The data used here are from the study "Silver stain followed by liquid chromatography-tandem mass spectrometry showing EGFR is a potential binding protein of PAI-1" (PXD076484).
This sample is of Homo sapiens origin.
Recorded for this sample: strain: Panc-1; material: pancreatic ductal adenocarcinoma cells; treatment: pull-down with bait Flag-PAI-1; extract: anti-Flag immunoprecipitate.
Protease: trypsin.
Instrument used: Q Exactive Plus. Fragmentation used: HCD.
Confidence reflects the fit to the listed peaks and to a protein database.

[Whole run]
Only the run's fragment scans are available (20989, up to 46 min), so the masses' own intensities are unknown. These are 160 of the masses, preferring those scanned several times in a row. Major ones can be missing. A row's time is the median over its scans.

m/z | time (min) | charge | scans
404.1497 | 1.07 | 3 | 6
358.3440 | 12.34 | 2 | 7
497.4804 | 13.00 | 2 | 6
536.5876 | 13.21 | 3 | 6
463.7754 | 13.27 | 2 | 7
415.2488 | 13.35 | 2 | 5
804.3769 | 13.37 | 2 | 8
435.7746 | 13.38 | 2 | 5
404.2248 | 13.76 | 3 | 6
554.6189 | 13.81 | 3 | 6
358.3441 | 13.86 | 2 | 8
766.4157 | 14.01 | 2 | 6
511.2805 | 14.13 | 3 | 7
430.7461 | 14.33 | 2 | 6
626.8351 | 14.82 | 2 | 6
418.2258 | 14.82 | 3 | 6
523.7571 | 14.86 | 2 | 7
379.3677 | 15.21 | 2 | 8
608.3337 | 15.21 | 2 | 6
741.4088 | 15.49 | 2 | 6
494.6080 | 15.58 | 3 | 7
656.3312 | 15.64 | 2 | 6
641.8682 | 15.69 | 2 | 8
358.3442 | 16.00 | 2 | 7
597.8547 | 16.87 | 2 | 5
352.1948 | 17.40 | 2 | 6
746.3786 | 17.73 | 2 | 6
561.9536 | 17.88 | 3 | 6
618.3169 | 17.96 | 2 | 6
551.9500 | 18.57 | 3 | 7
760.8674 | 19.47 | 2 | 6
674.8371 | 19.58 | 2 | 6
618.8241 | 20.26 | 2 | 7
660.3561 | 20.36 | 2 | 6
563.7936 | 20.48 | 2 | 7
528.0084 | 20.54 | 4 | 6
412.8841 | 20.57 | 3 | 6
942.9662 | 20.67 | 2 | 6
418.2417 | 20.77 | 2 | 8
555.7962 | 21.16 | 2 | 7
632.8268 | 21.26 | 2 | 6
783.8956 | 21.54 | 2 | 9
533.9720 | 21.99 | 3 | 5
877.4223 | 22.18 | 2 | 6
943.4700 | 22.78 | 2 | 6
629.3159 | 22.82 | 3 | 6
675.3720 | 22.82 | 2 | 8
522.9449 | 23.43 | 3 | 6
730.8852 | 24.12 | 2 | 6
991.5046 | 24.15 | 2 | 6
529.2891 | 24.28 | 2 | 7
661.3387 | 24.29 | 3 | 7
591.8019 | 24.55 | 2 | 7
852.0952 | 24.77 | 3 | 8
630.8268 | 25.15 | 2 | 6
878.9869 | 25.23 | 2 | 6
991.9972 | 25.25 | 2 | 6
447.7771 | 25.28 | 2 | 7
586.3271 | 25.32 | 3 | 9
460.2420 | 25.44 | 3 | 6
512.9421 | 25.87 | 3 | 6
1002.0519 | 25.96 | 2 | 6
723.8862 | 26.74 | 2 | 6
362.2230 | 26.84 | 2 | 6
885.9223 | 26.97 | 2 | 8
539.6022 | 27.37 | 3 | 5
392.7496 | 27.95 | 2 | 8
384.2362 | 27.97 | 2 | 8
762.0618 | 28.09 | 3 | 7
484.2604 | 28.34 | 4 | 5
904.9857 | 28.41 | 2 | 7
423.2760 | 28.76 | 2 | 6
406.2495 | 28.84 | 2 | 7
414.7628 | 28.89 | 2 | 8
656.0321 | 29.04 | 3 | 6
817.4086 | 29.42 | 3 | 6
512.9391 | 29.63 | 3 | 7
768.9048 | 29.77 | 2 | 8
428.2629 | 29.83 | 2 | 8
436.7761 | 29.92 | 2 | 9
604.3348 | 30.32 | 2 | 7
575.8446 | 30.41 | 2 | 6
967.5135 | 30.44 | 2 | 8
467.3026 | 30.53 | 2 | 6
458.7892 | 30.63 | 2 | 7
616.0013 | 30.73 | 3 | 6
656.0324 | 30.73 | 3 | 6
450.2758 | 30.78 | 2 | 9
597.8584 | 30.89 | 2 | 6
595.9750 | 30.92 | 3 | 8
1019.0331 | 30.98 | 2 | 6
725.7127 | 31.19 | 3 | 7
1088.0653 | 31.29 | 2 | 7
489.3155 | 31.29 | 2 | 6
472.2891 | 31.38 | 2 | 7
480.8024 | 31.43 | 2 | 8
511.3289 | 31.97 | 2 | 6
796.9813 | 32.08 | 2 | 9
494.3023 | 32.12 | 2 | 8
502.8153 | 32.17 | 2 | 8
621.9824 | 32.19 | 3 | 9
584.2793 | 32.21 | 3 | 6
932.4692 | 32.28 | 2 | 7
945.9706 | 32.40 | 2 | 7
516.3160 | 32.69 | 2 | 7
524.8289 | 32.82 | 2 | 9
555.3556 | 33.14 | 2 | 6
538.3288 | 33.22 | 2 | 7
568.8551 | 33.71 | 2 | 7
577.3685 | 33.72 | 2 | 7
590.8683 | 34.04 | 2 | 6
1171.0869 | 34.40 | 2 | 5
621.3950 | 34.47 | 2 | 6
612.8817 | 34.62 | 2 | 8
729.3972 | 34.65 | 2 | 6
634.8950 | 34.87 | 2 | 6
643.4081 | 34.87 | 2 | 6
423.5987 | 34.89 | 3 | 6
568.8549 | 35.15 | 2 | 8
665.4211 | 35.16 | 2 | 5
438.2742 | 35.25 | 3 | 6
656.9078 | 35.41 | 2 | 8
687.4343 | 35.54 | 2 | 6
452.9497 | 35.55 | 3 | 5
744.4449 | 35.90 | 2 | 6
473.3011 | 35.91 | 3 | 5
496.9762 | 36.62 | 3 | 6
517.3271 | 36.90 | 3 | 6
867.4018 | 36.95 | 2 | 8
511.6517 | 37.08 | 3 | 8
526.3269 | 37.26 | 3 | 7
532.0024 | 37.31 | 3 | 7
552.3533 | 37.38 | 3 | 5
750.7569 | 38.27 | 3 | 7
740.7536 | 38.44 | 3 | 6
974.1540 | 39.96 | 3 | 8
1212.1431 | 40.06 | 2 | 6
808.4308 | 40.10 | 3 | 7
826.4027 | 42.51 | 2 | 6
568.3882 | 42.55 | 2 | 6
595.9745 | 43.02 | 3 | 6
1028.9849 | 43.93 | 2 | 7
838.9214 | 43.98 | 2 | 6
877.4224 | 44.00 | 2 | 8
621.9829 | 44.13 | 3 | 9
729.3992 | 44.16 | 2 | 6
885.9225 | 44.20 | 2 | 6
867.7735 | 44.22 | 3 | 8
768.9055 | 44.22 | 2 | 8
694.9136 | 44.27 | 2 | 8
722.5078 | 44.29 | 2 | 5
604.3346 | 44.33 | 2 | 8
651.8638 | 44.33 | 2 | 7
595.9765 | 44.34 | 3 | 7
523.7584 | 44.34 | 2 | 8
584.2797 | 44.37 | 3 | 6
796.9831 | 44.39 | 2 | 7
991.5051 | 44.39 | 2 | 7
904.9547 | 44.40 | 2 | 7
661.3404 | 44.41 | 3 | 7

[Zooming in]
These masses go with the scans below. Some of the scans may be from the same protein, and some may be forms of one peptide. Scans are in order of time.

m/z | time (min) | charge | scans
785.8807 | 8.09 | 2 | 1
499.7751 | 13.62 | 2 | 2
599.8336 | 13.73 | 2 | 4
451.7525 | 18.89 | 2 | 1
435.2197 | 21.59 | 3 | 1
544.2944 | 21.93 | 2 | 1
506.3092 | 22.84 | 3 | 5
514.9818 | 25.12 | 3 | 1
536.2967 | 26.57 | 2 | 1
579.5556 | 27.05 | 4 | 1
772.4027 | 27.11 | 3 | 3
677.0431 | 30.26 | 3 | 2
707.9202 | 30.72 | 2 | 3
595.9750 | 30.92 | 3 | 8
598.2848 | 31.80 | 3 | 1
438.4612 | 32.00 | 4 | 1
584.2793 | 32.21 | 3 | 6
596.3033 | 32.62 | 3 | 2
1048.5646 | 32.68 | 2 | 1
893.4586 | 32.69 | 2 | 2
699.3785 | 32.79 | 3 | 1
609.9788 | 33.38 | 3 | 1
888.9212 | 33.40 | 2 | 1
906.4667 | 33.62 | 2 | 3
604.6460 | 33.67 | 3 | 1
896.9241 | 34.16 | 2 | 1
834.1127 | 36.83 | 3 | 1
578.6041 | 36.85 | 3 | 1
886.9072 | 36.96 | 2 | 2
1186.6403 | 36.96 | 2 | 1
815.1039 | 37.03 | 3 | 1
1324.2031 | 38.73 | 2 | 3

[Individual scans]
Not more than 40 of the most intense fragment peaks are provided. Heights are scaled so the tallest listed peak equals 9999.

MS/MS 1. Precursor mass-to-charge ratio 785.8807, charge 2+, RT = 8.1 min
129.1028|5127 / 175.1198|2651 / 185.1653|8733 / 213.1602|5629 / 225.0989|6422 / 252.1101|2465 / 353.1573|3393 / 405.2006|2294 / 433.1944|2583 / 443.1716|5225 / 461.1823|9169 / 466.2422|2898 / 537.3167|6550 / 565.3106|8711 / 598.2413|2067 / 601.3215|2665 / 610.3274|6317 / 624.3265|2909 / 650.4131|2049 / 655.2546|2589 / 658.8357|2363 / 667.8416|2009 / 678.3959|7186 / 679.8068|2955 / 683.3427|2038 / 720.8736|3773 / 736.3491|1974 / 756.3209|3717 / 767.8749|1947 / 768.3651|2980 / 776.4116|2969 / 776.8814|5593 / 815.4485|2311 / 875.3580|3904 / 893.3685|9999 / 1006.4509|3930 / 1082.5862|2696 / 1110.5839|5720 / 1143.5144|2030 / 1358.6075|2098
Annotation:
  461.1823 y4
  598.2413 y5
  893.3685 y8
  1006.4509 y9
  1143.5144 y10
  1358.6075 y12
  679.8068 y12 2+
  736.3491 y13 2+
  213.1602 b2
  565.3106 b5
  678.3959 b6
  815.4485 b7
  1110.5839 b10
  624.3265 b11 2+
  667.8416 b12 2+
  443.1716 y4-H2O
  875.3580 y8-H2O
  658.8357 b12-H2O 2+
  185.1653 a2
  537.3167 a5
  1082.5862 a10
  776.8814 precursor-H2O 2+
  225.0989 HS internal
  252.1101 NH internal
  353.1573 TNH internal
  433.1944 HTGH internal
  466.2422 LTNH internal
Peptide call: VLTNHIHTGHHSSM
How sure: 99%

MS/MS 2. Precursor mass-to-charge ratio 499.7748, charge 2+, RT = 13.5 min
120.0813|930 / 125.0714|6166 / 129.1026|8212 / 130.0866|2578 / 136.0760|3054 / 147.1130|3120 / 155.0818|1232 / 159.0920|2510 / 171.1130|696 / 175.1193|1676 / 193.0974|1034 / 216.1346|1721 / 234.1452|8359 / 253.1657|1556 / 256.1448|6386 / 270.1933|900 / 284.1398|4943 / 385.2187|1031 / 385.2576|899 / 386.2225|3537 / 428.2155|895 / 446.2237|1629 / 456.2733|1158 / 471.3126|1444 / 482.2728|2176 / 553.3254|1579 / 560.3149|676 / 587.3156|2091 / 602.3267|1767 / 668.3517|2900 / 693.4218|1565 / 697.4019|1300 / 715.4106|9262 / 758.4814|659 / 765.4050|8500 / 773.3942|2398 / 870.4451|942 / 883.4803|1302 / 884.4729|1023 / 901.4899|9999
Annotation:
  147.1130 y1
  234.1452 y2
  446.2237 y4
  602.3267 y5
  715.4106 y6
  901.4899 y7
  284.1398 b2
  553.3254 b4
  765.4050 b6
  129.1026 y1-H2O
  130.0866 y1-NH3
  216.1346 y2-H2O
  428.2155 y4-H2O
  697.4019 y6-H2O
  883.4803 y7-H2O
  256.1448 a2
  270.1933 IR internal
  456.2733 WIR internal
  482.2728 IRPD internal
  159.0920 imm W
Peptide call: PWIRPDSK
How sure: 99%

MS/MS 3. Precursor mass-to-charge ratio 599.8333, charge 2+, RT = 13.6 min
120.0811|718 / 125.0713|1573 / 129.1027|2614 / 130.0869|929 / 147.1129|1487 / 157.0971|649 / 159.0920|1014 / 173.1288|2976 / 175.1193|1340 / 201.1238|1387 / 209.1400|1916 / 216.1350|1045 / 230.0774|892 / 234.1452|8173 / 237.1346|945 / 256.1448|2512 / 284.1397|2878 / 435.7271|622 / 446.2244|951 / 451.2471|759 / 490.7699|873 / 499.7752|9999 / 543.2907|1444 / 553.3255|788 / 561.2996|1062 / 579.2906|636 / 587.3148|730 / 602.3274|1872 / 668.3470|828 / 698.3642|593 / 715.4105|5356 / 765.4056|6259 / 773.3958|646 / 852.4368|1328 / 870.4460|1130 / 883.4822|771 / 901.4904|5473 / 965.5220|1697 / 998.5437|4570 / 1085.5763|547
Compared with scan 2, this peptide measures about 200.12 Da heavier. Recurring here: that scan's y1, y2, y4, y5, y6 and y7. Moved by the same mass: that scan's b6 to 965.5220 (b8 here).
Annotation:
  147.1129 y1
  234.1452 y2
  446.2244 y4
  602.3274 y5
  715.4105 y6
  901.4904 y7
  451.2471 y7 2+
  998.5437 y8
  499.7752 y8 2+
  1085.5763 y9
  543.2907 y9 2+
  201.1238 b2
  965.5220 b8
  129.1027 y1-H2O
  130.0869 y1-NH3
  216.1350 y2-H2O
  883.4822 y7-H2O
  490.7699 y8-H2O 2+
  173.1288 a2
  256.1448 PW-CO internal
  284.1397 PW internal
  553.3255 PWIR internal
  765.4056 PWIRPD internal
  159.0920 imm W
Peptide call: LSPWIRPDSK
How sure: 99%

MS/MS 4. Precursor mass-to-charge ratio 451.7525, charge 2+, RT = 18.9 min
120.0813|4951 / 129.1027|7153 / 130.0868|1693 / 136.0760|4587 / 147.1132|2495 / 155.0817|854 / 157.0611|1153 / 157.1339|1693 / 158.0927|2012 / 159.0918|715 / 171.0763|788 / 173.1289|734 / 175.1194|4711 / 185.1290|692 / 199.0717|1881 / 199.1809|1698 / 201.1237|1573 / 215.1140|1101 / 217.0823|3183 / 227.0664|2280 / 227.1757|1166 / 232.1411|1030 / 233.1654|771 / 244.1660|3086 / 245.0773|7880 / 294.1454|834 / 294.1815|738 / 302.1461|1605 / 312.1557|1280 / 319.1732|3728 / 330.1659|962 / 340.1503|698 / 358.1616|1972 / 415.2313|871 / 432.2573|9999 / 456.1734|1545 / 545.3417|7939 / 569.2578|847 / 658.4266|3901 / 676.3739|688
Annotation:
  175.1194 y1
  232.1411 y2
  319.1732 y3
  432.2573 y4
  545.3417 y5
  658.4266 y6
  245.0773 b2
  358.1616 b3
  158.0927 y1-NH3
  215.1140 y2-NH3
  302.1461 y3-NH3
  415.2313 y4-NH3
  227.0664 b2-H2O
  340.1503 b3-H2O
  217.0823 a2
  330.1659 a3
  173.1289 LS-CO internal
  199.1809 LL-CO internal
  201.1237 LS internal
  227.1757 LL internal
Peptide call: [Acetyl]-SDLLLSGR
How sure: 85%

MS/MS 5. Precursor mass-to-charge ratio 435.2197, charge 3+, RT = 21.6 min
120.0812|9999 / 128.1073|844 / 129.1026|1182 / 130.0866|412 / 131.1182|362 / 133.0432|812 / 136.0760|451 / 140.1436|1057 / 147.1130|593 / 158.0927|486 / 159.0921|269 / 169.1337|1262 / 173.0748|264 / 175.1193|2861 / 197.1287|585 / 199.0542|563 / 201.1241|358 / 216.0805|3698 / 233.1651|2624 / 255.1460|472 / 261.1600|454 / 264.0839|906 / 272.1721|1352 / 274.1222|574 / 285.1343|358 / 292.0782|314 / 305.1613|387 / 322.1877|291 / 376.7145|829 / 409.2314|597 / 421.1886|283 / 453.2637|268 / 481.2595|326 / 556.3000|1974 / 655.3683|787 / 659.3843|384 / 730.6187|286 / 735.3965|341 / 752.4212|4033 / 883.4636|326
Annotation:
  175.1193 y1
  272.1721 y2
  409.2314 y3
  556.3000 y4
  655.3683 y5
  752.4212 y6
  376.7145 y6 2+
  883.4636 y7
  261.1600 b2
  421.1886 b3
  158.0927 y1-NH3
  255.1460 y2-NH3
  735.3965 y6-NH3
  233.1651 a2
  169.1337 PV-CO internal
  197.1287 PV internal
  264.0839 C[Carbamidomethyl]M-CO internal
  274.1222 LC[Carbamidomethyl] internal
  285.1343 FH internal
  292.0782 C[Carbamidomethyl]M internal
  481.2595 PVFH internal
  120.0812 imm F
  133.0432 imm C(cam)
Peptide call: FLC[Carbamidomethyl]MPVFHPR
How sure: 99%

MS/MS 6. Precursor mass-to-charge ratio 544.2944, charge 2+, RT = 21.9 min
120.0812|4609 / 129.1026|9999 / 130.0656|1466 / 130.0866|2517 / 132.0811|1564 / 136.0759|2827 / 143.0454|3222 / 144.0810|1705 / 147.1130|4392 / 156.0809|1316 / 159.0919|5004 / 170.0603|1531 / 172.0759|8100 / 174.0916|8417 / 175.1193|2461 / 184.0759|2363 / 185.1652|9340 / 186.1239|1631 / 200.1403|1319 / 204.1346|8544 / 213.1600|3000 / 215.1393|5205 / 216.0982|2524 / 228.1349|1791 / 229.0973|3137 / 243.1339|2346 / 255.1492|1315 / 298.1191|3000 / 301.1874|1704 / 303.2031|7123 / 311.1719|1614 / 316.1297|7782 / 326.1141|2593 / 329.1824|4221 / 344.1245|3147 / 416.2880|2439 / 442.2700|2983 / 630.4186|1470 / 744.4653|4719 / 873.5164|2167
Annotation:
  147.1130 y1
  204.1346 y2
  303.2031 y3
  416.2880 y4
  630.4186 y6
  744.4653 y7
  344.1245 b2
  129.1026 y1-H2O
  130.0866 y1-NH3
  186.1239 y2-H2O
  326.1141 b2-H2O
  316.1297 a2
  311.1719 NTL-H2O internal
  329.1824 NTL internal
  442.2700 NTLI internal
  159.0919 imm W
Peptide call: [Acetyl]-DWNTLIVGK
How sure: 80%

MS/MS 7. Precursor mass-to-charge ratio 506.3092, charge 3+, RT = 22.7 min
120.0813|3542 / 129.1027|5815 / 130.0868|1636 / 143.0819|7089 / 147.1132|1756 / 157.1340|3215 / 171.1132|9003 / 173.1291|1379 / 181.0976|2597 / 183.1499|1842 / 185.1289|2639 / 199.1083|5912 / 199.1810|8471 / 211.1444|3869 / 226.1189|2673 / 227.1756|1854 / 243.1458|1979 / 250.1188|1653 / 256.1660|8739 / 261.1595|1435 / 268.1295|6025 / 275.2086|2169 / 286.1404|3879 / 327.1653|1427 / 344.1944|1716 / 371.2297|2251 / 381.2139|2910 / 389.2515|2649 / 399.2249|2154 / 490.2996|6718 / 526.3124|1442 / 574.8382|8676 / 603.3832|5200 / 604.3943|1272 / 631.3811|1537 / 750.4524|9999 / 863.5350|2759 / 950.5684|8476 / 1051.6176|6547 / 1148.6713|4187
Annotation:
  147.1132 y1
  275.2086 y2
  389.2515 y3
  490.2996 y4
  603.3832 y5
  750.4524 y6
  863.5350 y7
  950.5684 y8
  1051.6176 y9
  526.3124 y9 2+
  1148.6713 y10
  574.8382 y10 2+
  631.3811 y11 2+
  143.0819 b2
  256.1660 b3
  129.1027 y1-H2O
  130.0868 y1-NH3
  157.1340 AI-CO internal
  171.1132 PT-CO internal
  181.0976 PT-H2O internal
  183.1499 LP-CO internal
  185.1289 AI internal
  199.1083 PT internal
  199.1810 IL-CO internal
  211.1444 LP internal
  227.1756 IL internal
  243.1458 NK internal
  261.1595 IF internal
  268.1295 PTS-H2O internal
  286.1404 PTS internal
  344.1944 TNK internal
  399.2249 LPTS internal
  120.0813 imm F
Peptide call: AAILPTSIFLTNKK
How sure: 99%

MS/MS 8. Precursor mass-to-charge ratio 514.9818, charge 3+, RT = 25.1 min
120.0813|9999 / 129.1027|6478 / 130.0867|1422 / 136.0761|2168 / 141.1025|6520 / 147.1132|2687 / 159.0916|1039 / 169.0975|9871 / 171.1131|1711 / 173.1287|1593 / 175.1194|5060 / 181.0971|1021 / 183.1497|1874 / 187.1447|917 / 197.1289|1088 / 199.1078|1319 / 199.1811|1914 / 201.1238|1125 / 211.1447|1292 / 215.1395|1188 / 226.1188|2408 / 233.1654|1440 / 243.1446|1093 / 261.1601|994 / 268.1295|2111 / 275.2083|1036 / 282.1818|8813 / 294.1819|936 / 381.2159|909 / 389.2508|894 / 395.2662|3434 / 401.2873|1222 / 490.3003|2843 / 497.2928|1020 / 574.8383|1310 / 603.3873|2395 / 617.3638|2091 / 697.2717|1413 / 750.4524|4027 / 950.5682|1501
Relative to scan 7, the neutral mass is about 26.02 Da heavier. Shared peaks include scan 7's y1, y2, y3, y4, y5, y6, y8 and y10 2+. Shifted by that mass: scan 7's b2 to 169.0975, b3 to 282.1818.
Annotation:
  147.1132 y1
  275.2083 y2
  389.2508 y3
  490.3003 y4
  603.3873 y5
  750.4524 y6
  950.5682 y8
  574.8383 y10 2+
  169.0975 b2
  282.1818 b3
  395.2662 b4
  129.1027 y1-H2O
  130.0867 y1-NH3
  141.1025 a2
  171.1131 PT-CO internal
  173.1287 SI-CO internal
  181.0971 PT-H2O internal
  183.1497 LP-CO internal
  187.1447 LT-CO internal
  197.1289 LT-H2O internal
  199.1078 PT internal
  201.1238 SI internal
  211.1447 LP internal
  215.1395 LT internal
  233.1654 IF-CO internal
  243.1446 NK internal
  261.1601 IF internal
  120.0813 imm F
Peptide call: [Delta:H(2)C(2)]-AAILPTSIFLTNKK
How sure: 85%

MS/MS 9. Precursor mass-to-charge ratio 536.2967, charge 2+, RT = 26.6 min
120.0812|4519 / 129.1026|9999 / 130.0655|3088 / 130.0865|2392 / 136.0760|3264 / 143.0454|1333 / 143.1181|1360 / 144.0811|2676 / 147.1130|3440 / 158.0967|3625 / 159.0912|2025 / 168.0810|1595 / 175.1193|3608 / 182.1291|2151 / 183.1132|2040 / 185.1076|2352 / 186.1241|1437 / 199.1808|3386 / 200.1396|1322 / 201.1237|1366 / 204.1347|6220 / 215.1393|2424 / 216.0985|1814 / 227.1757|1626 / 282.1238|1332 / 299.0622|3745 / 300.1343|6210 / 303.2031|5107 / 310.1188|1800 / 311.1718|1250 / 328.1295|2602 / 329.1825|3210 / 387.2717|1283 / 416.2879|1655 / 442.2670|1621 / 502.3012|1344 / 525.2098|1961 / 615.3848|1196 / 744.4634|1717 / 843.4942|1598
Annotation:
  147.1130 y1
  204.1347 y2
  303.2031 y3
  416.2879 y4
  744.4634 y7
  328.1295 b2
  129.1026 y1-H2O
  130.0865 y1-NH3
  186.1241 y2-H2O
  310.1188 b2-H2O
  525.2098 b4-H2O
  300.1343 a2
  311.1718 NTL-H2O internal
  329.1825 NTL internal
  442.2670 NTLI internal
  159.0912 imm W
Peptide call: [Delta:H(2)C(2)]-DWNTLIVGK
How sure: 85%

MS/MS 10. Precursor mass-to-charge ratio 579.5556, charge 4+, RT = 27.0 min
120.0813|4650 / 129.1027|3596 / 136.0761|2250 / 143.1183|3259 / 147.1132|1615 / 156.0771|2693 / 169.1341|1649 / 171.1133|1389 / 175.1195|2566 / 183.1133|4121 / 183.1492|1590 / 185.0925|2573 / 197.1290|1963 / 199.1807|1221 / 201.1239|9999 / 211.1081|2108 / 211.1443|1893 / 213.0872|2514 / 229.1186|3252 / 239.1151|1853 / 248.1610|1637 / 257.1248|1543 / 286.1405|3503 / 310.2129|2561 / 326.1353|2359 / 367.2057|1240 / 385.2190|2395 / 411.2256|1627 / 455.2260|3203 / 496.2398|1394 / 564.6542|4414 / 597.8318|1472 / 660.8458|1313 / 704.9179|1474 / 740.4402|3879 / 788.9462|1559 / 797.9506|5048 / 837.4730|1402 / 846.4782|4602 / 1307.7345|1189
Annotation:
  156.0771 y1
  257.1248 y2
  455.2260 y4
  197.1290 b2
  310.2129 b3
  660.8458 b12 2+
  239.1151 y2-H2O
  169.1341 a2
Peptide call: VPLVAPEDLRDDIIENAPTTH
How sure: 90%

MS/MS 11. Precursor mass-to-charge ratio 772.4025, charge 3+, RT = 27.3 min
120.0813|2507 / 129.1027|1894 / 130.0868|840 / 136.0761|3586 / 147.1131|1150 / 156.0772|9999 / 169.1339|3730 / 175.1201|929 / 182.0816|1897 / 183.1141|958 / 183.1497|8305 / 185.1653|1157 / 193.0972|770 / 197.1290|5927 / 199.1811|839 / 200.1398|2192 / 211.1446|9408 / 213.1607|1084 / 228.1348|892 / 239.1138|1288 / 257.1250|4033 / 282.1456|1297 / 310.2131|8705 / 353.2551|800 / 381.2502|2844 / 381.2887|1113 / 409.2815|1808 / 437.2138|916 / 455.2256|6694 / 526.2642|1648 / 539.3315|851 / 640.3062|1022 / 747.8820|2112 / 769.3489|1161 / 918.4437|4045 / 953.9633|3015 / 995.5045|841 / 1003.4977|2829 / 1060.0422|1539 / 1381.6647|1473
Same neutral mass as scan 10, in a different charge state and at about the same time. The peaks in common include scan 10's b2, b3, y1, y2 and y4.
Annotation:
  156.0772 y1
  257.1250 y2
  455.2256 y4
  526.2642 y5
  640.3062 y6
  769.3489 y7
  1381.6647 y12
  747.8820 y13 2+
  918.4437 y16 2+
  953.9633 y17 2+
  1003.4977 y18 2+
  1060.0422 y19 2+
  197.1290 b2
  310.2131 b3
  409.2815 b4
  239.1138 y2-H2O
  437.2138 y4-H2O
  169.1339 a2
  381.2887 a4
  183.1497 PL-CO internal
  185.1653 LV-CO internal
  211.1446 PL internal
  213.1607 LV internal
  381.2502 PLVA internal
Peptide call: VPLVAPEDLRDDIIENAPTTH
How sure: 99%

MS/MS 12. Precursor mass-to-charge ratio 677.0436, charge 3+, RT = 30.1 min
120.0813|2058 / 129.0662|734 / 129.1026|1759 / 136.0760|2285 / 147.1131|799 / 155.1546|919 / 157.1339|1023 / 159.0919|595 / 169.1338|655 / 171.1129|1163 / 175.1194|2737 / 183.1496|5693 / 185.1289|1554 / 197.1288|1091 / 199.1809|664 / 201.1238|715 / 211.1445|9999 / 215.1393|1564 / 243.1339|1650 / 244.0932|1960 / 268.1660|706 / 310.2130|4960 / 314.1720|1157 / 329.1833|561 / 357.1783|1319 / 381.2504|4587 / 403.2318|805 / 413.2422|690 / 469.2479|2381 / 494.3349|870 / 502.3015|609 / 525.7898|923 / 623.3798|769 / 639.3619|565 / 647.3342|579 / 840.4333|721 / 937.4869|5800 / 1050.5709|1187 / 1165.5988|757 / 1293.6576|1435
Annotation:
  175.1194 y1
  403.2318 y3
  502.3015 y4
  639.3619 y5
  840.4333 y7
  937.4869 y8
  469.2479 y8 2+
  1050.5709 y9
  525.7898 y9 2+
  1165.5988 y10
  1293.6576 y12
  647.3342 y12 2+
  211.1445 b2
  310.2130 b3
  381.2504 b4
  494.3349 b5
  623.3798 b6
  183.1496 a2
  129.0662 GA internal
  157.1339 AL-CO internal
  171.1129 AV internal
  185.1289 AL internal
  215.1393 LE-CO internal
  243.1339 LE internal
  244.0932 GAD internal
  314.1720 ALE internal
  357.1783 IGAD internal
  413.2422 VALE internal
Peptide call: [Delta:H(2)C(2)]-IAVALEIGADLPSNHVIDR
How sure: 90%

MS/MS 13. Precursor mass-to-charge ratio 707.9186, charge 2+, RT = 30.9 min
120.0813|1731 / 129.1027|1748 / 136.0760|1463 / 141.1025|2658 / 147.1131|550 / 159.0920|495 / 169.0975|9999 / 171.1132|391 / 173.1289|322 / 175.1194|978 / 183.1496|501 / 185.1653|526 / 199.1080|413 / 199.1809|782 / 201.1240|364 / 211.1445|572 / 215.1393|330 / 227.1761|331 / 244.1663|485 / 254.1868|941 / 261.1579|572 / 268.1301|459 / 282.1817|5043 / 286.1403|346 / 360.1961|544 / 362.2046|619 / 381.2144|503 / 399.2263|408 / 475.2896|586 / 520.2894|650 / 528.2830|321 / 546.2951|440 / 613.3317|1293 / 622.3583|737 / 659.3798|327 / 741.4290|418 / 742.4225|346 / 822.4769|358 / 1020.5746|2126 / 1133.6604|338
Compared with scan 8, this peptide measures about 128.10 Da lighter. Recurring here: that scan's b2, b3 and y1. Moved by the same mass: scan 8's y3 to 261.1579 (y2 here), y4 to 362.2046 (y3 here), y5 to 475.2896 (y4 here), y6 to 622.3583 (y5 here), y8 to 822.4769 (y7 here).
Annotation:
  147.1131 y1
  261.1579 y2
  362.2046 y3
  475.2896 y4
  622.3583 y5
  822.4769 y7
  1020.5746 y9
  1133.6604 y10
  169.0975 b2
  282.1817 b3
  129.1027 y1-H2O
  141.1025 a2
  254.1868 a3
  171.1132 PT-CO internal
  173.1289 SI-CO internal
  183.1496 LP-CO internal
  199.1080 PT internal
  199.1809 IL-CO internal
  201.1240 SI internal
  211.1445 LP internal
  215.1393 LT internal
  227.1761 IL internal
  268.1301 PTS-H2O internal
  286.1403 PTS internal
  399.2263 LPTS internal
  546.2951 PTSIF internal
  659.3798 PTSIFL internal
  120.0813 imm F
Peptide call: [Delta:H(2)C(2)]-AAILPTSIFLTNK
How sure: 85%

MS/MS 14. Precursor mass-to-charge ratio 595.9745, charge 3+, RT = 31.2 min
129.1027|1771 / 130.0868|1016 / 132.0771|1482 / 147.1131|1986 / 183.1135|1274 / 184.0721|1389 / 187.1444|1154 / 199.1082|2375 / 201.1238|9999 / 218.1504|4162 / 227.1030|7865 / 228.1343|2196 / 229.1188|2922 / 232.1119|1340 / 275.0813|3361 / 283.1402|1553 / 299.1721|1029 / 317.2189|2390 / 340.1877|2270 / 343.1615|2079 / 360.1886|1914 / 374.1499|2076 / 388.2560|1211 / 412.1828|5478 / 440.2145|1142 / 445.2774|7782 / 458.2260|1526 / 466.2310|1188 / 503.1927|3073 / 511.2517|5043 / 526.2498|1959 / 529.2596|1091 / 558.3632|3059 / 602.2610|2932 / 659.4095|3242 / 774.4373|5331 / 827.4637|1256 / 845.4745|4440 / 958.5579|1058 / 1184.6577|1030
Annotation:
  147.1131 y1
  218.1504 y2
  317.2189 y3
  388.2560 y4
  445.2774 y5
  558.3632 y6
  659.4095 y7
  774.4373 y8
  845.4745 y9
  958.5579 y10
  1184.6577 y12
  229.1188 b2
  343.1615 b3
  503.1927 b4
  602.2610 b5
  129.1027 y1-H2O
  130.0868 y1-NH3
  827.4637 y9-H2O
  201.1238 a2
  199.1082 PE-CO internal
  227.1030 PE internal
  228.1343 LN internal
  275.0813 NC[Carbamidomethyl] internal
  299.1721 GAVA internal
  340.1877 PEI internal
  374.1499 NC[Carbamidomethyl]V internal
  526.2498 PEIAD internal
Peptide call: DLNC[Carbamidomethyl]VPEIADTLGAVAK
How sure: 99%

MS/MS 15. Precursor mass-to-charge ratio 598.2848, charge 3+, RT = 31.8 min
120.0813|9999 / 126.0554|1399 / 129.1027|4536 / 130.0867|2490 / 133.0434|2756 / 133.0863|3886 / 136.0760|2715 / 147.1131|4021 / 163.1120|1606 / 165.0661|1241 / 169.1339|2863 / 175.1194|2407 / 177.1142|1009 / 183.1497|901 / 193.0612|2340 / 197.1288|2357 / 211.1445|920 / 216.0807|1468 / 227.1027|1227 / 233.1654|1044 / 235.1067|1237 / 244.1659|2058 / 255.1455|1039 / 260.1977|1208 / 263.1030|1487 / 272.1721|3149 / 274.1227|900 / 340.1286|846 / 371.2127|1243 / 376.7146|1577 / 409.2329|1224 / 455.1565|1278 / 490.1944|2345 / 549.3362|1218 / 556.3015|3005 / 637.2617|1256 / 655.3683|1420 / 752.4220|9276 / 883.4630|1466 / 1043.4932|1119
Compared with scan 5, the neutral mass is about 489.20 Da heavier. Recurring here: that scan's y1, y2, y3, y4, y5, y6, y6 2+ and y7.
Annotation:
  175.1194 y1
  272.1721 y2
  409.2329 y3
  556.3015 y4
  655.3683 y5
  752.4220 y6
  376.7146 y6 2+
  883.4630 y7
  1043.4932 y8
  490.1944 b4
  637.2617 b5
  255.1455 y2-NH3
  169.1339 PV-CO internal
  197.1288 PV internal
  235.1067 FD-CO internal
  263.1030 FD internal
  274.1227 LC[Carbamidomethyl] internal
  120.0813 imm F
  133.0434 imm C(cam)
Peptide call: [Acetyl]-QGFDFLC[Carbamidomethyl]MPVFHPR
How sure: 90%

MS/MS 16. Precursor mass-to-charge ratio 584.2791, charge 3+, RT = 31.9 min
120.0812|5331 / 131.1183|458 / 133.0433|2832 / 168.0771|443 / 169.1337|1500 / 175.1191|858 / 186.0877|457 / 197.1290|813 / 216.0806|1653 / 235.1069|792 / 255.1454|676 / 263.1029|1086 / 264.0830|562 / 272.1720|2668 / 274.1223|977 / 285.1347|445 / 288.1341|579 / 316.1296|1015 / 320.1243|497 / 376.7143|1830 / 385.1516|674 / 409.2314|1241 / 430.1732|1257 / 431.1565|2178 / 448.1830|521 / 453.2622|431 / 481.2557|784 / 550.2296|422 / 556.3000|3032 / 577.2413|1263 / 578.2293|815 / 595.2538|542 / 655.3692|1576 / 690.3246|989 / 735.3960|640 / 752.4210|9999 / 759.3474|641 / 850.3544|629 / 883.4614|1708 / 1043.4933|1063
Relative to scan 15, the neutral mass is about 42.02 Da lighter. Recurring here: scan 15's y2, y3, y4, y5, y6, y6 2+, y7 and y8. Moved by the same mass: scan 15's b4 to 448.1830, b5 to 595.2538.
Annotation:
  175.1191 y1
  272.1720 y2
  409.2314 y3
  556.3000 y4
  655.3692 y5
  752.4210 y6
  376.7143 y6 2+
  883.4614 y7
  1043.4933 y8
  186.0877 b2
  448.1830 b4
  595.2538 b5
  255.1454 y2-NH3
  735.3960 y6-NH3
  168.0771 b2-H2O
  316.1296 b3-NH3
  430.1732 b4-H2O
  431.1565 b4-NH3
  577.2413 b5-H2O
  578.2293 b5-NH3
  690.3246 b6-H2O
  850.3544 b7-H2O
  169.1337 PV-CO internal
  197.1290 PV internal
  235.1069 FD-CO internal
  263.1029 FD internal
  274.1223 LC[Carbamidomethyl] internal
  285.1347 FH internal
  320.1243 GFD internal
  481.2557 PVFH internal
  120.0812 imm F
  133.0433 imm C(cam)
Peptide call: QGFDFLC[Carbamidomethyl]MPVFHPR
How sure: 99%

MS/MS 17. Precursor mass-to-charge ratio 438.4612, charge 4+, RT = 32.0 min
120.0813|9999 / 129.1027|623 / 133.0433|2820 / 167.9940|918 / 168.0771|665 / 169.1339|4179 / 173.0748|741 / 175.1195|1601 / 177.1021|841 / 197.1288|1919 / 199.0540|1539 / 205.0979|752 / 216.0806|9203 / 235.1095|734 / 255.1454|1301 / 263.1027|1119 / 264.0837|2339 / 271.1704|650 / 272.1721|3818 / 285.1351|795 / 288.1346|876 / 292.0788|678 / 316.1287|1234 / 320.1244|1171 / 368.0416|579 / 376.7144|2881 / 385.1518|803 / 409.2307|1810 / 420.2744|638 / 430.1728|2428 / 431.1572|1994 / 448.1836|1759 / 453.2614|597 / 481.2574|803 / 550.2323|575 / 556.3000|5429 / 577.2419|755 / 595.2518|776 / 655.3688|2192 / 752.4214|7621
The same neutral mass as scan 16, at another charge and at about the same time. The peaks in common include that scan's b5, y1, y2, y3, y4, y5, y6 and y6 2+.
Annotation:
  175.1195 y1
  272.1721 y2
  409.2307 y3
  556.3000 y4
  655.3688 y5
  752.4214 y6
  376.7144 y6 2+
  448.1836 b4
  595.2518 b5
  255.1454 y2-NH3
  168.0771 b2-H2O
  316.1287 b3-NH3
  430.1728 b4-H2O
  431.1572 b4-NH3
  577.2419 b5-H2O
  169.1339 PV-CO internal
  177.1021 GF-CO internal
  197.1288 PV internal
  205.0979 GF internal
  235.1095 FD-CO internal
  263.1027 FD internal
  264.0837 C[Carbamidomethyl]M-CO internal
  285.1351 FH internal
  292.0788 C[Carbamidomethyl]M internal
  320.1244 GFD internal
  481.2574 PVFH internal
  120.0813 imm F
  133.0433 imm C(cam)
Peptide call: QGFDFLC[Carbamidomethyl]MPVFHPR
How sure: 99%

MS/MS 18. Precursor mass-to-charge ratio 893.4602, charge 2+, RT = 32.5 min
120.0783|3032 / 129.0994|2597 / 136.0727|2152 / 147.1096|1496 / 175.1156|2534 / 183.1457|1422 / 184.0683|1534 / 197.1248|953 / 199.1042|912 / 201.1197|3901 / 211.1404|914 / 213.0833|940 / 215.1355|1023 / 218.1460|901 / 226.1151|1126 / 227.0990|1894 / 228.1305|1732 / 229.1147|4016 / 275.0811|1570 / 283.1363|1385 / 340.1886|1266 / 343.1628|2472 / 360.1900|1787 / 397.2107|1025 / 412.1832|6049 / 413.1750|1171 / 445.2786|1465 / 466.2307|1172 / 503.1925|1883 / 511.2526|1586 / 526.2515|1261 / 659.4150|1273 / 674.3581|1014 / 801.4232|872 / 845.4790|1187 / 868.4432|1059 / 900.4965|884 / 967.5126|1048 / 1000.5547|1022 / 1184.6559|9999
The same neutral mass as scan 14, at another charge. The peaks in common include that scan's b2, b3, b4, y2, y5, y7, y9 and y12.
Annotation:
  218.1460 y2
  445.2786 y5
  659.4150 y7
  845.4790 y9
  1184.6559 y12
  229.1147 b2
  343.1628 b3
  503.1925 b4
  201.1197 a2
  340.1886 PEI internal
  526.2515 PEIAD internal
Peptide call: DLNC[Carbamidomethyl]VPEIADTLGAVAK
How sure: 99%

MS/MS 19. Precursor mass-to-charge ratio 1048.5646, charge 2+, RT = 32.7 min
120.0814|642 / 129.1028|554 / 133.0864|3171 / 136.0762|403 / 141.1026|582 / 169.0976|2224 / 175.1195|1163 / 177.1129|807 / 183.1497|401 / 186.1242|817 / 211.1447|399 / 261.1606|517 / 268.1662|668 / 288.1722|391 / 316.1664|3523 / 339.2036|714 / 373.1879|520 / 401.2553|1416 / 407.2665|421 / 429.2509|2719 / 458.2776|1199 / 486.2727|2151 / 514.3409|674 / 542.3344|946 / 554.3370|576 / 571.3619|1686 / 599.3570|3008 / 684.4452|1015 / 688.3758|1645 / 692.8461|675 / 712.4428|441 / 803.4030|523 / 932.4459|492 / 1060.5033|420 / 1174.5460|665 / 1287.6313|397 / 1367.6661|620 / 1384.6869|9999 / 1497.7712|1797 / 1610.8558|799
Annotation:
  175.1195 y1
  688.3758 y6
  803.4030 y7
  932.4459 y8
  1060.5033 y9
  1174.5460 y10
  1287.6313 y11
  1384.6869 y12
  692.8461 y12 2+
  1497.7712 y13
  1610.8558 y14
  268.1662 b3
  339.2036 b4
  486.2727 b5
  599.3570 b6
  712.4428 b7
  1367.6661 y12-NH3
  458.2776 a5
  571.3619 a6
  684.4452 a7
  141.1026 PA-CO internal
  169.0976 PA internal
  183.1497 LP-CO internal
  211.1447 LP internal
  261.1606 FL internal
  316.1664 PAF internal
  429.2509 LPAF internal
  542.3344 PAFLL internal
  120.0814 imm F
Peptide call: GLPAFLLPLNQEDNTNLAR
How sure: 99%

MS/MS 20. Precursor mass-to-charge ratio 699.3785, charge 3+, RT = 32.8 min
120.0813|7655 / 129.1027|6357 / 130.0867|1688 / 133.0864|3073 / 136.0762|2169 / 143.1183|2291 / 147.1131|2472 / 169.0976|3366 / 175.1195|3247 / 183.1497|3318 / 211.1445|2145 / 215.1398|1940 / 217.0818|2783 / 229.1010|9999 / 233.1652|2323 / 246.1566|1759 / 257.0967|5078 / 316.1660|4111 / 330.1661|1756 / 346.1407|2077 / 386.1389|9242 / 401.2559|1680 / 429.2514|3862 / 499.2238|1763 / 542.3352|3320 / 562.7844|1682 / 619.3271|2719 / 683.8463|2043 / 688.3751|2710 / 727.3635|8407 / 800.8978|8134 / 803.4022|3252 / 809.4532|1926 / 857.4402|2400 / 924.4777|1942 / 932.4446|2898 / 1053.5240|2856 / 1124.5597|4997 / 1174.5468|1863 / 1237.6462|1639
Same neutral mass as scan 19, at another charge and at about the same time. The peaks in common include that scan's y1, y6, y7, y8 and y10.
Annotation:
  175.1195 y1
  246.1566 y2
  688.3751 y6
  803.4022 y7
  932.4446 y8
  1174.5468 y10
  683.8463 y12-H2O 2+
  143.1183 a2
  120.0813 imm F
Peptide call: GLPAFLLPLNQEDNTNLAR
How sure: 90%

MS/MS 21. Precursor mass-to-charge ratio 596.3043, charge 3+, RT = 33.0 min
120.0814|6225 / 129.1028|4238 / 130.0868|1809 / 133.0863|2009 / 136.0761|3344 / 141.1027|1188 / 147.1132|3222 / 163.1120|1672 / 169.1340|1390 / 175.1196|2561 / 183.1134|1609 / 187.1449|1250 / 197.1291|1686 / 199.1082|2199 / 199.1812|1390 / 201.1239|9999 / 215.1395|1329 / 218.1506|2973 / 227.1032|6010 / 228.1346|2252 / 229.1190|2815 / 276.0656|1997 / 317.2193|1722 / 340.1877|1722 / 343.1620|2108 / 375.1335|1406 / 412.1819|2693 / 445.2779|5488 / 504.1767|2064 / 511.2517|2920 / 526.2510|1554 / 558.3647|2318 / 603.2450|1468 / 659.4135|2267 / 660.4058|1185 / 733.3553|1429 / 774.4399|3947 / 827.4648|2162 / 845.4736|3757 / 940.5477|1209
Relative to scan 18, this peptide measures about 0.99 Da heavier. Recurring here: scan 18's b2, y2, y5, y7 and y9. Moved by the same mass: scan 18's b4 to 504.1767.
Annotation:
  147.1132 y1
  218.1506 y2
  317.2193 y3
  445.2779 y5
  558.3647 y6
  659.4135 y7
  774.4399 y8
  845.4736 y9
  229.1190 b2
  504.1767 b4
  603.2450 b5
  129.1028 y1-H2O
  130.0868 y1-NH3
  827.4648 y9-H2O
  940.5477 y10-H2O
  201.1239 a2
  169.1340 VP-CO internal
  187.1449 TL-CO internal
  197.1291 VP internal
  199.1082 PE-CO internal
  215.1395 TL internal
  227.1032 PE internal
  228.1346 GAV internal
  276.0656 N[Deamidated]C[Carbamidomethyl] internal
  340.1877 PEI internal
  375.1335 N[Deamidated]C[Carbamidomethyl]V internal
  526.2510 PEIAD internal
Peptide call: DLN[Deamidated]C[Carbamidomethyl]VPEIADTLGAVAK
How sure: 98%

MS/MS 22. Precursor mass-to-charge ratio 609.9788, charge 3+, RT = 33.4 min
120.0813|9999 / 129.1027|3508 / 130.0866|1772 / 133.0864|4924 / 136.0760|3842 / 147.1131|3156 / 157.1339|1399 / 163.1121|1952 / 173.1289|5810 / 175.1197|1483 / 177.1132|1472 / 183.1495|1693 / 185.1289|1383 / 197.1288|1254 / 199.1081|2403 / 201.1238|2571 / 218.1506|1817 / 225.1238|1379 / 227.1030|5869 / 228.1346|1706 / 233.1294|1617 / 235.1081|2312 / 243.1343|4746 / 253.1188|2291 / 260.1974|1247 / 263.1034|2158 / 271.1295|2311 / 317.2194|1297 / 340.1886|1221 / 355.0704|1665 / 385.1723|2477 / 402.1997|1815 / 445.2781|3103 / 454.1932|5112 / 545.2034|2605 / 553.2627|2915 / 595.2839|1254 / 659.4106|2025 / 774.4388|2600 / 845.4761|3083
Relative to scan 18, this peptide measures about 42.01 Da heavier. The peaks in common include that scan's y2, y5, y7 and y9. Moved by the same mass: scan 18's b2 to 271.1295, b3 to 385.1723, b4 to 545.2034.
Annotation:
  147.1131 y1
  218.1506 y2
  317.2194 y3
  445.2781 y5
  659.4106 y7
  774.4388 y8
  845.4761 y9
  271.1295 b2
  385.1723 b3
  545.2034 b4
  129.1027 y1-H2O
  130.0866 y1-NH3
  201.1238 y2-NH3
  253.1188 b2-H2O
  243.1343 a2
  228.1346 GAV internal
  340.1886 PEI internal
Peptide call: [Acetyl]-DLNC[Carbamidomethyl]VPEIADTLGAVAK
How sure: 85%

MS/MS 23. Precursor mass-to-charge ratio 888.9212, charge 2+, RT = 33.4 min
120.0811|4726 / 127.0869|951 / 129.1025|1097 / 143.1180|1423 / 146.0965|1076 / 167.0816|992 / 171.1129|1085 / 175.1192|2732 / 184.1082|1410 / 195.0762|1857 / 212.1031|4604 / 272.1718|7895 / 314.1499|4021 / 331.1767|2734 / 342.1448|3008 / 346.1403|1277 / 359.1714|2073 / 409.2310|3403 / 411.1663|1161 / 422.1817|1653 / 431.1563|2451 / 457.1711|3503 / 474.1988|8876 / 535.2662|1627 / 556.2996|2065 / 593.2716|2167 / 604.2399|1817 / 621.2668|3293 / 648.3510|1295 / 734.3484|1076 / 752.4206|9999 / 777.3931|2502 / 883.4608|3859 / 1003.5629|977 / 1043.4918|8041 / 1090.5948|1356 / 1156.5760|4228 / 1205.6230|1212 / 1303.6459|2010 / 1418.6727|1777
Relative to scan 17, the neutral mass is about 26.01 Da heavier. The peaks in common include that scan's y1, y2, y3, y4 and y6. Shifted by that mass: that scan's b4 to 474.1988, b5 to 621.2668.
Annotation:
  175.1192 y1
  272.1718 y2
  409.2310 y3
  556.2996 y4
  752.4206 y6
  883.4608 y7
  1043.4918 y8
  1156.5760 y9
  1303.6459 y10
  1418.6727 y11
  212.1031 b2
  359.1714 b3
  474.1988 b4
  621.2668 b5
  734.3484 b6
  195.0762 b2-NH3
  342.1448 b3-NH3
  457.1711 b4-NH3
  604.2399 b5-NH3
  127.0869 a1
  184.1082 a2
  331.1767 a3
  593.2716 a5
  120.0811 imm F
Peptide call: [Delta:H(2)C(2)]-QGFDFLC[Carbamidomethyl]MPVFHPR
How sure: 80%

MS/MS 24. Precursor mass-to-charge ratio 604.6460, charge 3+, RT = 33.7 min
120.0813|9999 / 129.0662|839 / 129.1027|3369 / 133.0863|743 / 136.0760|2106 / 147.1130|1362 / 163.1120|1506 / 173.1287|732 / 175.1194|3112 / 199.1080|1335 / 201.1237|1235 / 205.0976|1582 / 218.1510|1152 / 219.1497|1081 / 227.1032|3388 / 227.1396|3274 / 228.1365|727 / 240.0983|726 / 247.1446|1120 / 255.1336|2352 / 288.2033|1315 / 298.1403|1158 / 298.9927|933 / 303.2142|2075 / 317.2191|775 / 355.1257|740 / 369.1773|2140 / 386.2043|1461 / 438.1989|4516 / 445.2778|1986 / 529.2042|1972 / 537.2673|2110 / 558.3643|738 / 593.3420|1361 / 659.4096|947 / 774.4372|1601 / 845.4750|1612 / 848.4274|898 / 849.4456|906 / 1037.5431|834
Compared with scan 18, the neutral mass is about 26.01 Da heavier. Recurring here: scan 18's y2, y5, y7 and y9. Moved by the same mass: that scan's b3 to 369.1773, b4 to 529.2042.
Annotation:
  147.1130 y1
  218.1510 y2
  317.2191 y3
  445.2778 y5
  558.3643 y6
  659.4096 y7
  774.4372 y8
  845.4750 y9
  255.1336 b2
  369.1773 b3
  529.2042 b4
  129.1027 y1-H2O
  201.1237 y2-NH3
  227.1396 a2
  228.1365 GAV internal
Peptide call: [Delta:H(2)C(2)]-DLNC[Carbamidomethyl]VPEIADTLGAVAK
How sure: 90%

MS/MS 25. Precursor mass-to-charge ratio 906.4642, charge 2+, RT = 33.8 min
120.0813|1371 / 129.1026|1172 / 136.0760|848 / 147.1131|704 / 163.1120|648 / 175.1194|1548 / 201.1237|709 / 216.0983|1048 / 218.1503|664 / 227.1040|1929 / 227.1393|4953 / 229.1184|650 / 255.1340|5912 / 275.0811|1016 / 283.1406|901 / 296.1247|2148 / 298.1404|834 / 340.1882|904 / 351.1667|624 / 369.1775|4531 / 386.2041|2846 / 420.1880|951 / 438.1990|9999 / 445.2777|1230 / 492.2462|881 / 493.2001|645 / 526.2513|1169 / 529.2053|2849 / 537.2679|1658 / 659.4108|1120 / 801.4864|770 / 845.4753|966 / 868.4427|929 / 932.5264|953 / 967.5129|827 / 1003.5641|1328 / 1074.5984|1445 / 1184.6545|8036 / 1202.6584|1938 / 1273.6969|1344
The same neutral mass as scan 24, in a different charge state and at about the same time. The peaks in common include that scan's b2, b3, b4, y1, y2, y5, y7 and y9.
Annotation:
  147.1131 y1
  218.1503 y2
  445.2777 y5
  659.4108 y7
  845.4753 y9
  1184.6545 y12
  255.1340 b2
  369.1775 b3
  529.2053 b4
  129.1026 y1-H2O
  201.1237 y2-NH3
  351.1667 b3-H2O
  227.1393 a2
  227.1040 PE internal
  275.0811 NC[Carbamidomethyl] internal
  340.1882 PEI internal
  526.2513 PEIAD internal
Peptide call: [Delta:H(2)C(2)]-DLNC[Carbamidomethyl]VPEIADTLGAVAK
How sure: 85%

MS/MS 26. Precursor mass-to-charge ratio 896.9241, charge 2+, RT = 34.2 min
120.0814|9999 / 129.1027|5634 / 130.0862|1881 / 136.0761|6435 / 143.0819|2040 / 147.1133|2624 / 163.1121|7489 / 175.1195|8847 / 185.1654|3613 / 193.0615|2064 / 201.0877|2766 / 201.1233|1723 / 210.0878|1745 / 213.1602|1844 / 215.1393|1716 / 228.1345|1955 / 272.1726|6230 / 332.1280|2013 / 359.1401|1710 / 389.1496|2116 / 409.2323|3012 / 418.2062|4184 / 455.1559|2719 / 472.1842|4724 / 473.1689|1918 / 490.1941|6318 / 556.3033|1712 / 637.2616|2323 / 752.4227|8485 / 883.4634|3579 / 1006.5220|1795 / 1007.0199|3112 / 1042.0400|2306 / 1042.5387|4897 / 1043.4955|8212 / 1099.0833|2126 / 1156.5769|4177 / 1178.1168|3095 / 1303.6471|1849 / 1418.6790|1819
Same neutral mass as scan 15, in a different charge state, but 2 min later. Recurring here: scan 15's b5, y1, y2, y3, y4, y6, y7 and y8.
Annotation:
  175.1195 y1
  272.1726 y2
  409.2323 y3
  556.3033 y4
  752.4227 y6
  883.4634 y7
  1043.4955 y8
  1156.5769 y9
  1303.6471 y10
  1418.6790 y11
  490.1941 b4
  637.2616 b5
  210.0878 b2-H2O
  472.1842 b4-H2O
  473.1689 b4-NH3
  143.0819 a1
  120.0814 imm F
Peptide call: [Acetyl]-QGFDFLC[Carbamidomethyl]MPVFHPR
How sure: 65%

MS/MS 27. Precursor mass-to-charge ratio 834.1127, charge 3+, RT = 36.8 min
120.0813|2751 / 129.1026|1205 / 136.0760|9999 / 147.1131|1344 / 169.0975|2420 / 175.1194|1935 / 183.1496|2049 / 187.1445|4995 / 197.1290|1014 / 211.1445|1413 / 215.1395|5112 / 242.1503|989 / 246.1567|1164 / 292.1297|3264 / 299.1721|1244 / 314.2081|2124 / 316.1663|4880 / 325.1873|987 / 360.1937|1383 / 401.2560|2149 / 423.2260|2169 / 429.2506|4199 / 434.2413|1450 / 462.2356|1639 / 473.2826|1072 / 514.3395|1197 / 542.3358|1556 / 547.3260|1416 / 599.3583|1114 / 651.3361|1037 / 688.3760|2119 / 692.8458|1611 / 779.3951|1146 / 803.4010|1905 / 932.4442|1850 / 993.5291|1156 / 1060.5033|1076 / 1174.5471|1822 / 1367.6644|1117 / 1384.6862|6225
Compared with scan 19, the neutral mass is about 404.20 Da heavier. The peaks in common include that scan's y1, y6, y7, y8, y9, y10, y12 and y12 2+.
Annotation:
  175.1194 y1
  246.1567 y2
  473.2826 y4
  688.3760 y6
  803.4010 y7
  932.4442 y8
  1060.5033 y9
  1174.5471 y10
  1384.6862 y12
  692.8458 y12 2+
  292.1297 b3
  462.2356 b5
  1367.6644 y12-NH3
  434.2413 a5
  169.0975 PA internal
  183.1496 LP-CO internal
  211.1445 LP internal
  299.1721 NLA internal
  316.1663 PAF internal
  325.1873 PLN internal
  429.2506 LPAF internal
  542.3358 PAFLL internal
  120.0813 imm F
  136.0760 imm Y
Peptide call: GAYLGLPAFLLPLNQEDNTNLAR
How sure: 99%

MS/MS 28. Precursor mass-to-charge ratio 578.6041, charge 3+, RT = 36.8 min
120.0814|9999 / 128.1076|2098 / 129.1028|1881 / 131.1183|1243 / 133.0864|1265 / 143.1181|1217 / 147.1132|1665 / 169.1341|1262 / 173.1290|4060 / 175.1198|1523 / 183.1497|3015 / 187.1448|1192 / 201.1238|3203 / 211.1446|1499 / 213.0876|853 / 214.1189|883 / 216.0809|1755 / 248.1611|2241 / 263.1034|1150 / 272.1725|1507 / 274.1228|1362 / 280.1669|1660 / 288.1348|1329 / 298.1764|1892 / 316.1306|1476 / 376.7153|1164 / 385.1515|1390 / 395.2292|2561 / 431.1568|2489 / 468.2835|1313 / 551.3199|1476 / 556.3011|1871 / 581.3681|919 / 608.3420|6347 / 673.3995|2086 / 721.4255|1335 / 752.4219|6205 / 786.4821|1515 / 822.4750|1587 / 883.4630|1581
Relative to scan 16, the neutral mass is about 17.03 Da lighter. The peaks in common include that scan's y1, y2, y4, y6, y6 2+ and y7. Moved by the same mass: scan 16's b4 to 431.1568.
Annotation:
  175.1198 y1
  272.1725 y2
  556.3011 y4
  752.4219 y6
  376.7153 y6 2+
  883.4630 y7
  316.1306 b3
  431.1568 b4
  288.1348 a3
  120.0814 imm F
Peptide call: [Gln->pyro-Glu]-QGFDFLC[Carbamidomethyl]MPVFHPR
How sure: 99%

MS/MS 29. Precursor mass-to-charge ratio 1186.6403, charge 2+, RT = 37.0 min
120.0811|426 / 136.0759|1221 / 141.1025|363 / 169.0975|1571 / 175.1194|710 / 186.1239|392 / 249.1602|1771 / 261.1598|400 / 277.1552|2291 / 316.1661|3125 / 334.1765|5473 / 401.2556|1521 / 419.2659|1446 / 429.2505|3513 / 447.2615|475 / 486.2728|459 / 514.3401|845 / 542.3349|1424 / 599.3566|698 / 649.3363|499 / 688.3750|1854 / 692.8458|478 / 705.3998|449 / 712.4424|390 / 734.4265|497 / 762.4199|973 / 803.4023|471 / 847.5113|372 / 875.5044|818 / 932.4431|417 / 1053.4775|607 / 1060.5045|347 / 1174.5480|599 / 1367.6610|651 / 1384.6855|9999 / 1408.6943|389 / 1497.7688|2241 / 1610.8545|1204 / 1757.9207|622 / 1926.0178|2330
Relative to scan 27, this peptide measures about 128.05 Da lighter. The peaks in common include scan 27's y1, y6, y7, y8, y9, y10, y12 and y12 2+. Shifted by that mass: that scan's b5 to 334.1765 (b3 here).
Annotation:
  175.1194 y1
  688.3750 y6
  803.4023 y7
  932.4431 y8
  1060.5045 y9
  1174.5480 y10
  1384.6855 y12
  692.8458 y12 2+
  1497.7688 y13
  1610.8545 y14
  1757.9207 y15
  1926.0178 y17
  277.1552 b2
  334.1765 b3
  447.2615 b4
  762.4199 b7
  875.5044 b8
  1367.6610 y12-NH3
  316.1661 b3-H2O
  429.2505 b4-H2O
  249.1602 a2
  419.2659 a4
  734.4265 a7
  847.5113 a8
  141.1025 PA-CO internal
  169.0975 PA internal
  261.1598 FL internal
  542.3349 PAFLL internal
  120.0811 imm F
  136.0759 imm Y
Peptide call: YLGLPAFLLPLNQEDNTNLAR
How sure: 99%

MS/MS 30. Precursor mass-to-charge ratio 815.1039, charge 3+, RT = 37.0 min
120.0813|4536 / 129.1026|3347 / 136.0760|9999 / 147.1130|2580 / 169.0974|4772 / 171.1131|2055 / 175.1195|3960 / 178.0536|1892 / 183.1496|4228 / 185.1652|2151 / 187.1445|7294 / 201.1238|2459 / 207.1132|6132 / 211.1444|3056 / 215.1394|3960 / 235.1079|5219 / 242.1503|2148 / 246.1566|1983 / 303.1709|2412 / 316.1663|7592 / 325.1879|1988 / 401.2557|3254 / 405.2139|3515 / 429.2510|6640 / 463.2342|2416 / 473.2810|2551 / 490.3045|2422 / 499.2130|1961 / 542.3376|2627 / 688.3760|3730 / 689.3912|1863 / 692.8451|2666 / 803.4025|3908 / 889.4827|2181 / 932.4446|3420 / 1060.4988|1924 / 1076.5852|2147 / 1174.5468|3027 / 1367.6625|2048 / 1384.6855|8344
Relative to scan 27, this peptide measures about 57.03 Da lighter. Recurring here: that scan's y4, y6, y7, y8, y9, y10, y12 and y12 2+. Moved by the same mass: that scan's b3 to 235.1079 (b2 here), b5 to 405.2139 (b4 here).
Annotation:
  175.1195 y1
  246.1566 y2
  473.2810 y4
  688.3760 y6
  803.4025 y7
  932.4446 y8
  1060.4988 y9
  1174.5468 y10
  1384.6855 y12
  692.8451 y12 2+
  235.1079 b2
  405.2139 b4
  1367.6625 y12-NH3
  207.1132 a2
  169.0974 PA internal
  171.1131 LG internal
  183.1496 LP-CO internal
  211.1444 LP internal
  316.1663 PAF internal
  325.1879 PLN internal
  429.2510 LPAF internal
  542.3376 PAFLL internal
  120.0813 imm F
  136.0760 imm Y
Peptide call: AYLGLPAFLLPLNQEDNTNLAR
How sure: 99%

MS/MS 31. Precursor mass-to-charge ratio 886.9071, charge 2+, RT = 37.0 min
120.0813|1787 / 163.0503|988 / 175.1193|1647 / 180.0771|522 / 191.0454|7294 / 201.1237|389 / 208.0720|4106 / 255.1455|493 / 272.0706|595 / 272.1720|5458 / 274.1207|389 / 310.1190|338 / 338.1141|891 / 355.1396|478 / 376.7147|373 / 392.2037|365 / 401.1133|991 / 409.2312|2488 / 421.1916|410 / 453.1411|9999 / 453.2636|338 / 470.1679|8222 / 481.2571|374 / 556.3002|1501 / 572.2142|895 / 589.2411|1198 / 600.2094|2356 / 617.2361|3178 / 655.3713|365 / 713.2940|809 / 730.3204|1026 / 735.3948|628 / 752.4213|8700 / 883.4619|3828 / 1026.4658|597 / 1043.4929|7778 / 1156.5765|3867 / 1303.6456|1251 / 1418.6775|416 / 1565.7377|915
Annotation: no ion series assigned
Peptide call: not identified

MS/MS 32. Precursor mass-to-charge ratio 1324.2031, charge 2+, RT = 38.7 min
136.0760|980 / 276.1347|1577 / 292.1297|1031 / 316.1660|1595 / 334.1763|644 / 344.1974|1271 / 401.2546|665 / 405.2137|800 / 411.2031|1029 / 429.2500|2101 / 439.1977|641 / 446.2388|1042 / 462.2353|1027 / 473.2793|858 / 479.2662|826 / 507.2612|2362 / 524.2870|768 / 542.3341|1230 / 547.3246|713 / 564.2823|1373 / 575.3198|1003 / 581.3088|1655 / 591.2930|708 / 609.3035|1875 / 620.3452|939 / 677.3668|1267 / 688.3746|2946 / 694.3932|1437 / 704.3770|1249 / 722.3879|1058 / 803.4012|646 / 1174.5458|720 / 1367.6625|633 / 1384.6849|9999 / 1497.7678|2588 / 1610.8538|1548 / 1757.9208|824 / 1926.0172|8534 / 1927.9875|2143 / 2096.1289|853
Against scan 27, this peptide measures about 147.08 Da heavier. Recurring here: scan 27's y4, y6, y7, y10 and y12. Shifted by that mass: that scan's b3 to 439.1977 (b4 here), b5 to 609.3035 (b6 here).
Annotation:
  473.2793 y4
  688.3746 y6
  803.4012 y7
  1174.5458 y10
  1384.6849 y12
  1497.7678 y13
  1610.8538 y14
  1757.9208 y15
  1926.0172 y17
  2096.1289 y19
  276.1347 b3
  439.1977 b4
  609.3035 b6
  722.3879 b7
  1367.6625 y12-NH3
  591.2930 b6-H2O
  704.3770 b7-H2O
  411.2031 a4
  581.3088 a6
  694.3932 a7
  292.1297 GAY internal
  316.1660 PAF internal
  334.1763 YLG internal
  405.2137 GAYL internal
  429.2500 LPAF internal
  542.3341 PAFLL internal
  136.0760 imm Y
Peptide call: FGAYLGLPAFLLPLNQEDNTNLAR
How sure: 99%

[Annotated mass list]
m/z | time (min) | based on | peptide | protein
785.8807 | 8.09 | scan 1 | VLTNHIHTGHHSSM | PRMT5
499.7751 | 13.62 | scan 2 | PWIRPDSK | PRMT5 (or a close relative)
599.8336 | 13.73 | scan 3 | LSPWIRPDSK | PRMT5
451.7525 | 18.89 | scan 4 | [Acetyl]-SDLLLSGR | PRMT5
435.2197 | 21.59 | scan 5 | FLC[Carbamidomethyl]MPVFHPR | PRMT5
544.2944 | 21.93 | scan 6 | [Acetyl]-DWNTLIVGK (uncertain) | PRMT5, if the peptide is right
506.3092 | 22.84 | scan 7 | AAILPTSIFLTNKK | PRMT5
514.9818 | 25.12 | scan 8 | [Delta:H(2)C(2)]-AAILPTSIFLTNKK | PRMT5
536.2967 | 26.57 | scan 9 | [Delta:H(2)C(2)]-DWNTLIVGK | PRMT5
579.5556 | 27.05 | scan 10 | VPLVAPEDLRDDIIENAPTTH | PRMT5
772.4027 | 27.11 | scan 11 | VPLVAPEDLRDDIIENAPTTH | PRMT5
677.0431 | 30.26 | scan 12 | [Delta:H(2)C(2)]-IAVALEIGADLPSNHVIDR | PRMT5
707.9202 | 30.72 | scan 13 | [Delta:H(2)C(2)]-AAILPTSIFLTNK | PRMT5
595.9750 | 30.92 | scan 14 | DLNC[Carbamidomethyl]VPEIADTLGAVAK | PRMT5
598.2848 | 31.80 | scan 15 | [Acetyl]-QGFDFLC[Carbamidomethyl]MPVFHPR | PRMT5
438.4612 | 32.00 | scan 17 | QGFDFLC[Carbamidomethyl]MPVFHPR | PRMT5
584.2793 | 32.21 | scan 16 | QGFDFLC[Carbamidomethyl]MPVFHPR | PRMT5
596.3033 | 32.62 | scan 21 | DLN[Deamidated]C[Carbamidomethyl]VPEIADTLGAVAK | PRMT5
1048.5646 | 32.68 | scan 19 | GLPAFLLPLNQEDNTNLAR | PRMT5
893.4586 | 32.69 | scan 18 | DLNC[Carbamidomethyl]VPEIADTLGAVAK | PRMT5
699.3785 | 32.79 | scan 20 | GLPAFLLPLNQEDNTNLAR | PRMT5
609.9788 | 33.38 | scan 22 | [Acetyl]-DLNC[Carbamidomethyl]VPEIADTLGAVAK | PRMT5
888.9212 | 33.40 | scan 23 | [Delta:H(2)C(2)]-QGFDFLC[Carbamidomethyl]MPVFHPR (uncertain) | PRMT5, if the peptide is right
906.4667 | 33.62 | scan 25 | [Delta:H(2)C(2)]-DLNC[Carbamidomethyl]VPEIADTLGAVAK | PRMT5
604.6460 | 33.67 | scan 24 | [Delta:H(2)C(2)]-DLNC[Carbamidomethyl]VPEIADTLGAVAK | PRMT5
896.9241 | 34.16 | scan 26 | [Acetyl]-QGFDFLC[Carbamidomethyl]MPVFHPR (uncertain) | PRMT5, if the peptide is right
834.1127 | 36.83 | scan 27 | GAYLGLPAFLLPLNQEDNTNLAR | PRMT5
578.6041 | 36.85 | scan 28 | [Gln->pyro-Glu]-QGFDFLC[Carbamidomethyl]MPVFHPR | PRMT5
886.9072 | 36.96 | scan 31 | unknown | -
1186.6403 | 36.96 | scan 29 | YLGLPAFLLPLNQEDNTNLAR | PRMT5
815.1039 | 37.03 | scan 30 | AYLGLPAFLLPLNQEDNTNLAR | PRMT5
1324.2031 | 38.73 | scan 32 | FGAYLGLPAFLLPLNQEDNTNLAR | PRMT5

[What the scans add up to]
- Scans 1, 2, 3, 4, 5, 7, 8, 9, 10, 11, 12, 13, 14, 15, 16, 17, 18, 19, 20, 21, 22, 24, 25, 27, 28, 29, 30 and 32: 17 peptides of Protein arginine N-methyltransferase 5 (PRMT5, O14744). These scans cover residues 19-49, 69-95, 113-150, 155-175, 202-220 and 228-241 of its 637 residues. 1 of the peptides could also come from a close relative. Scans 6, 23 and 26 may belong here too.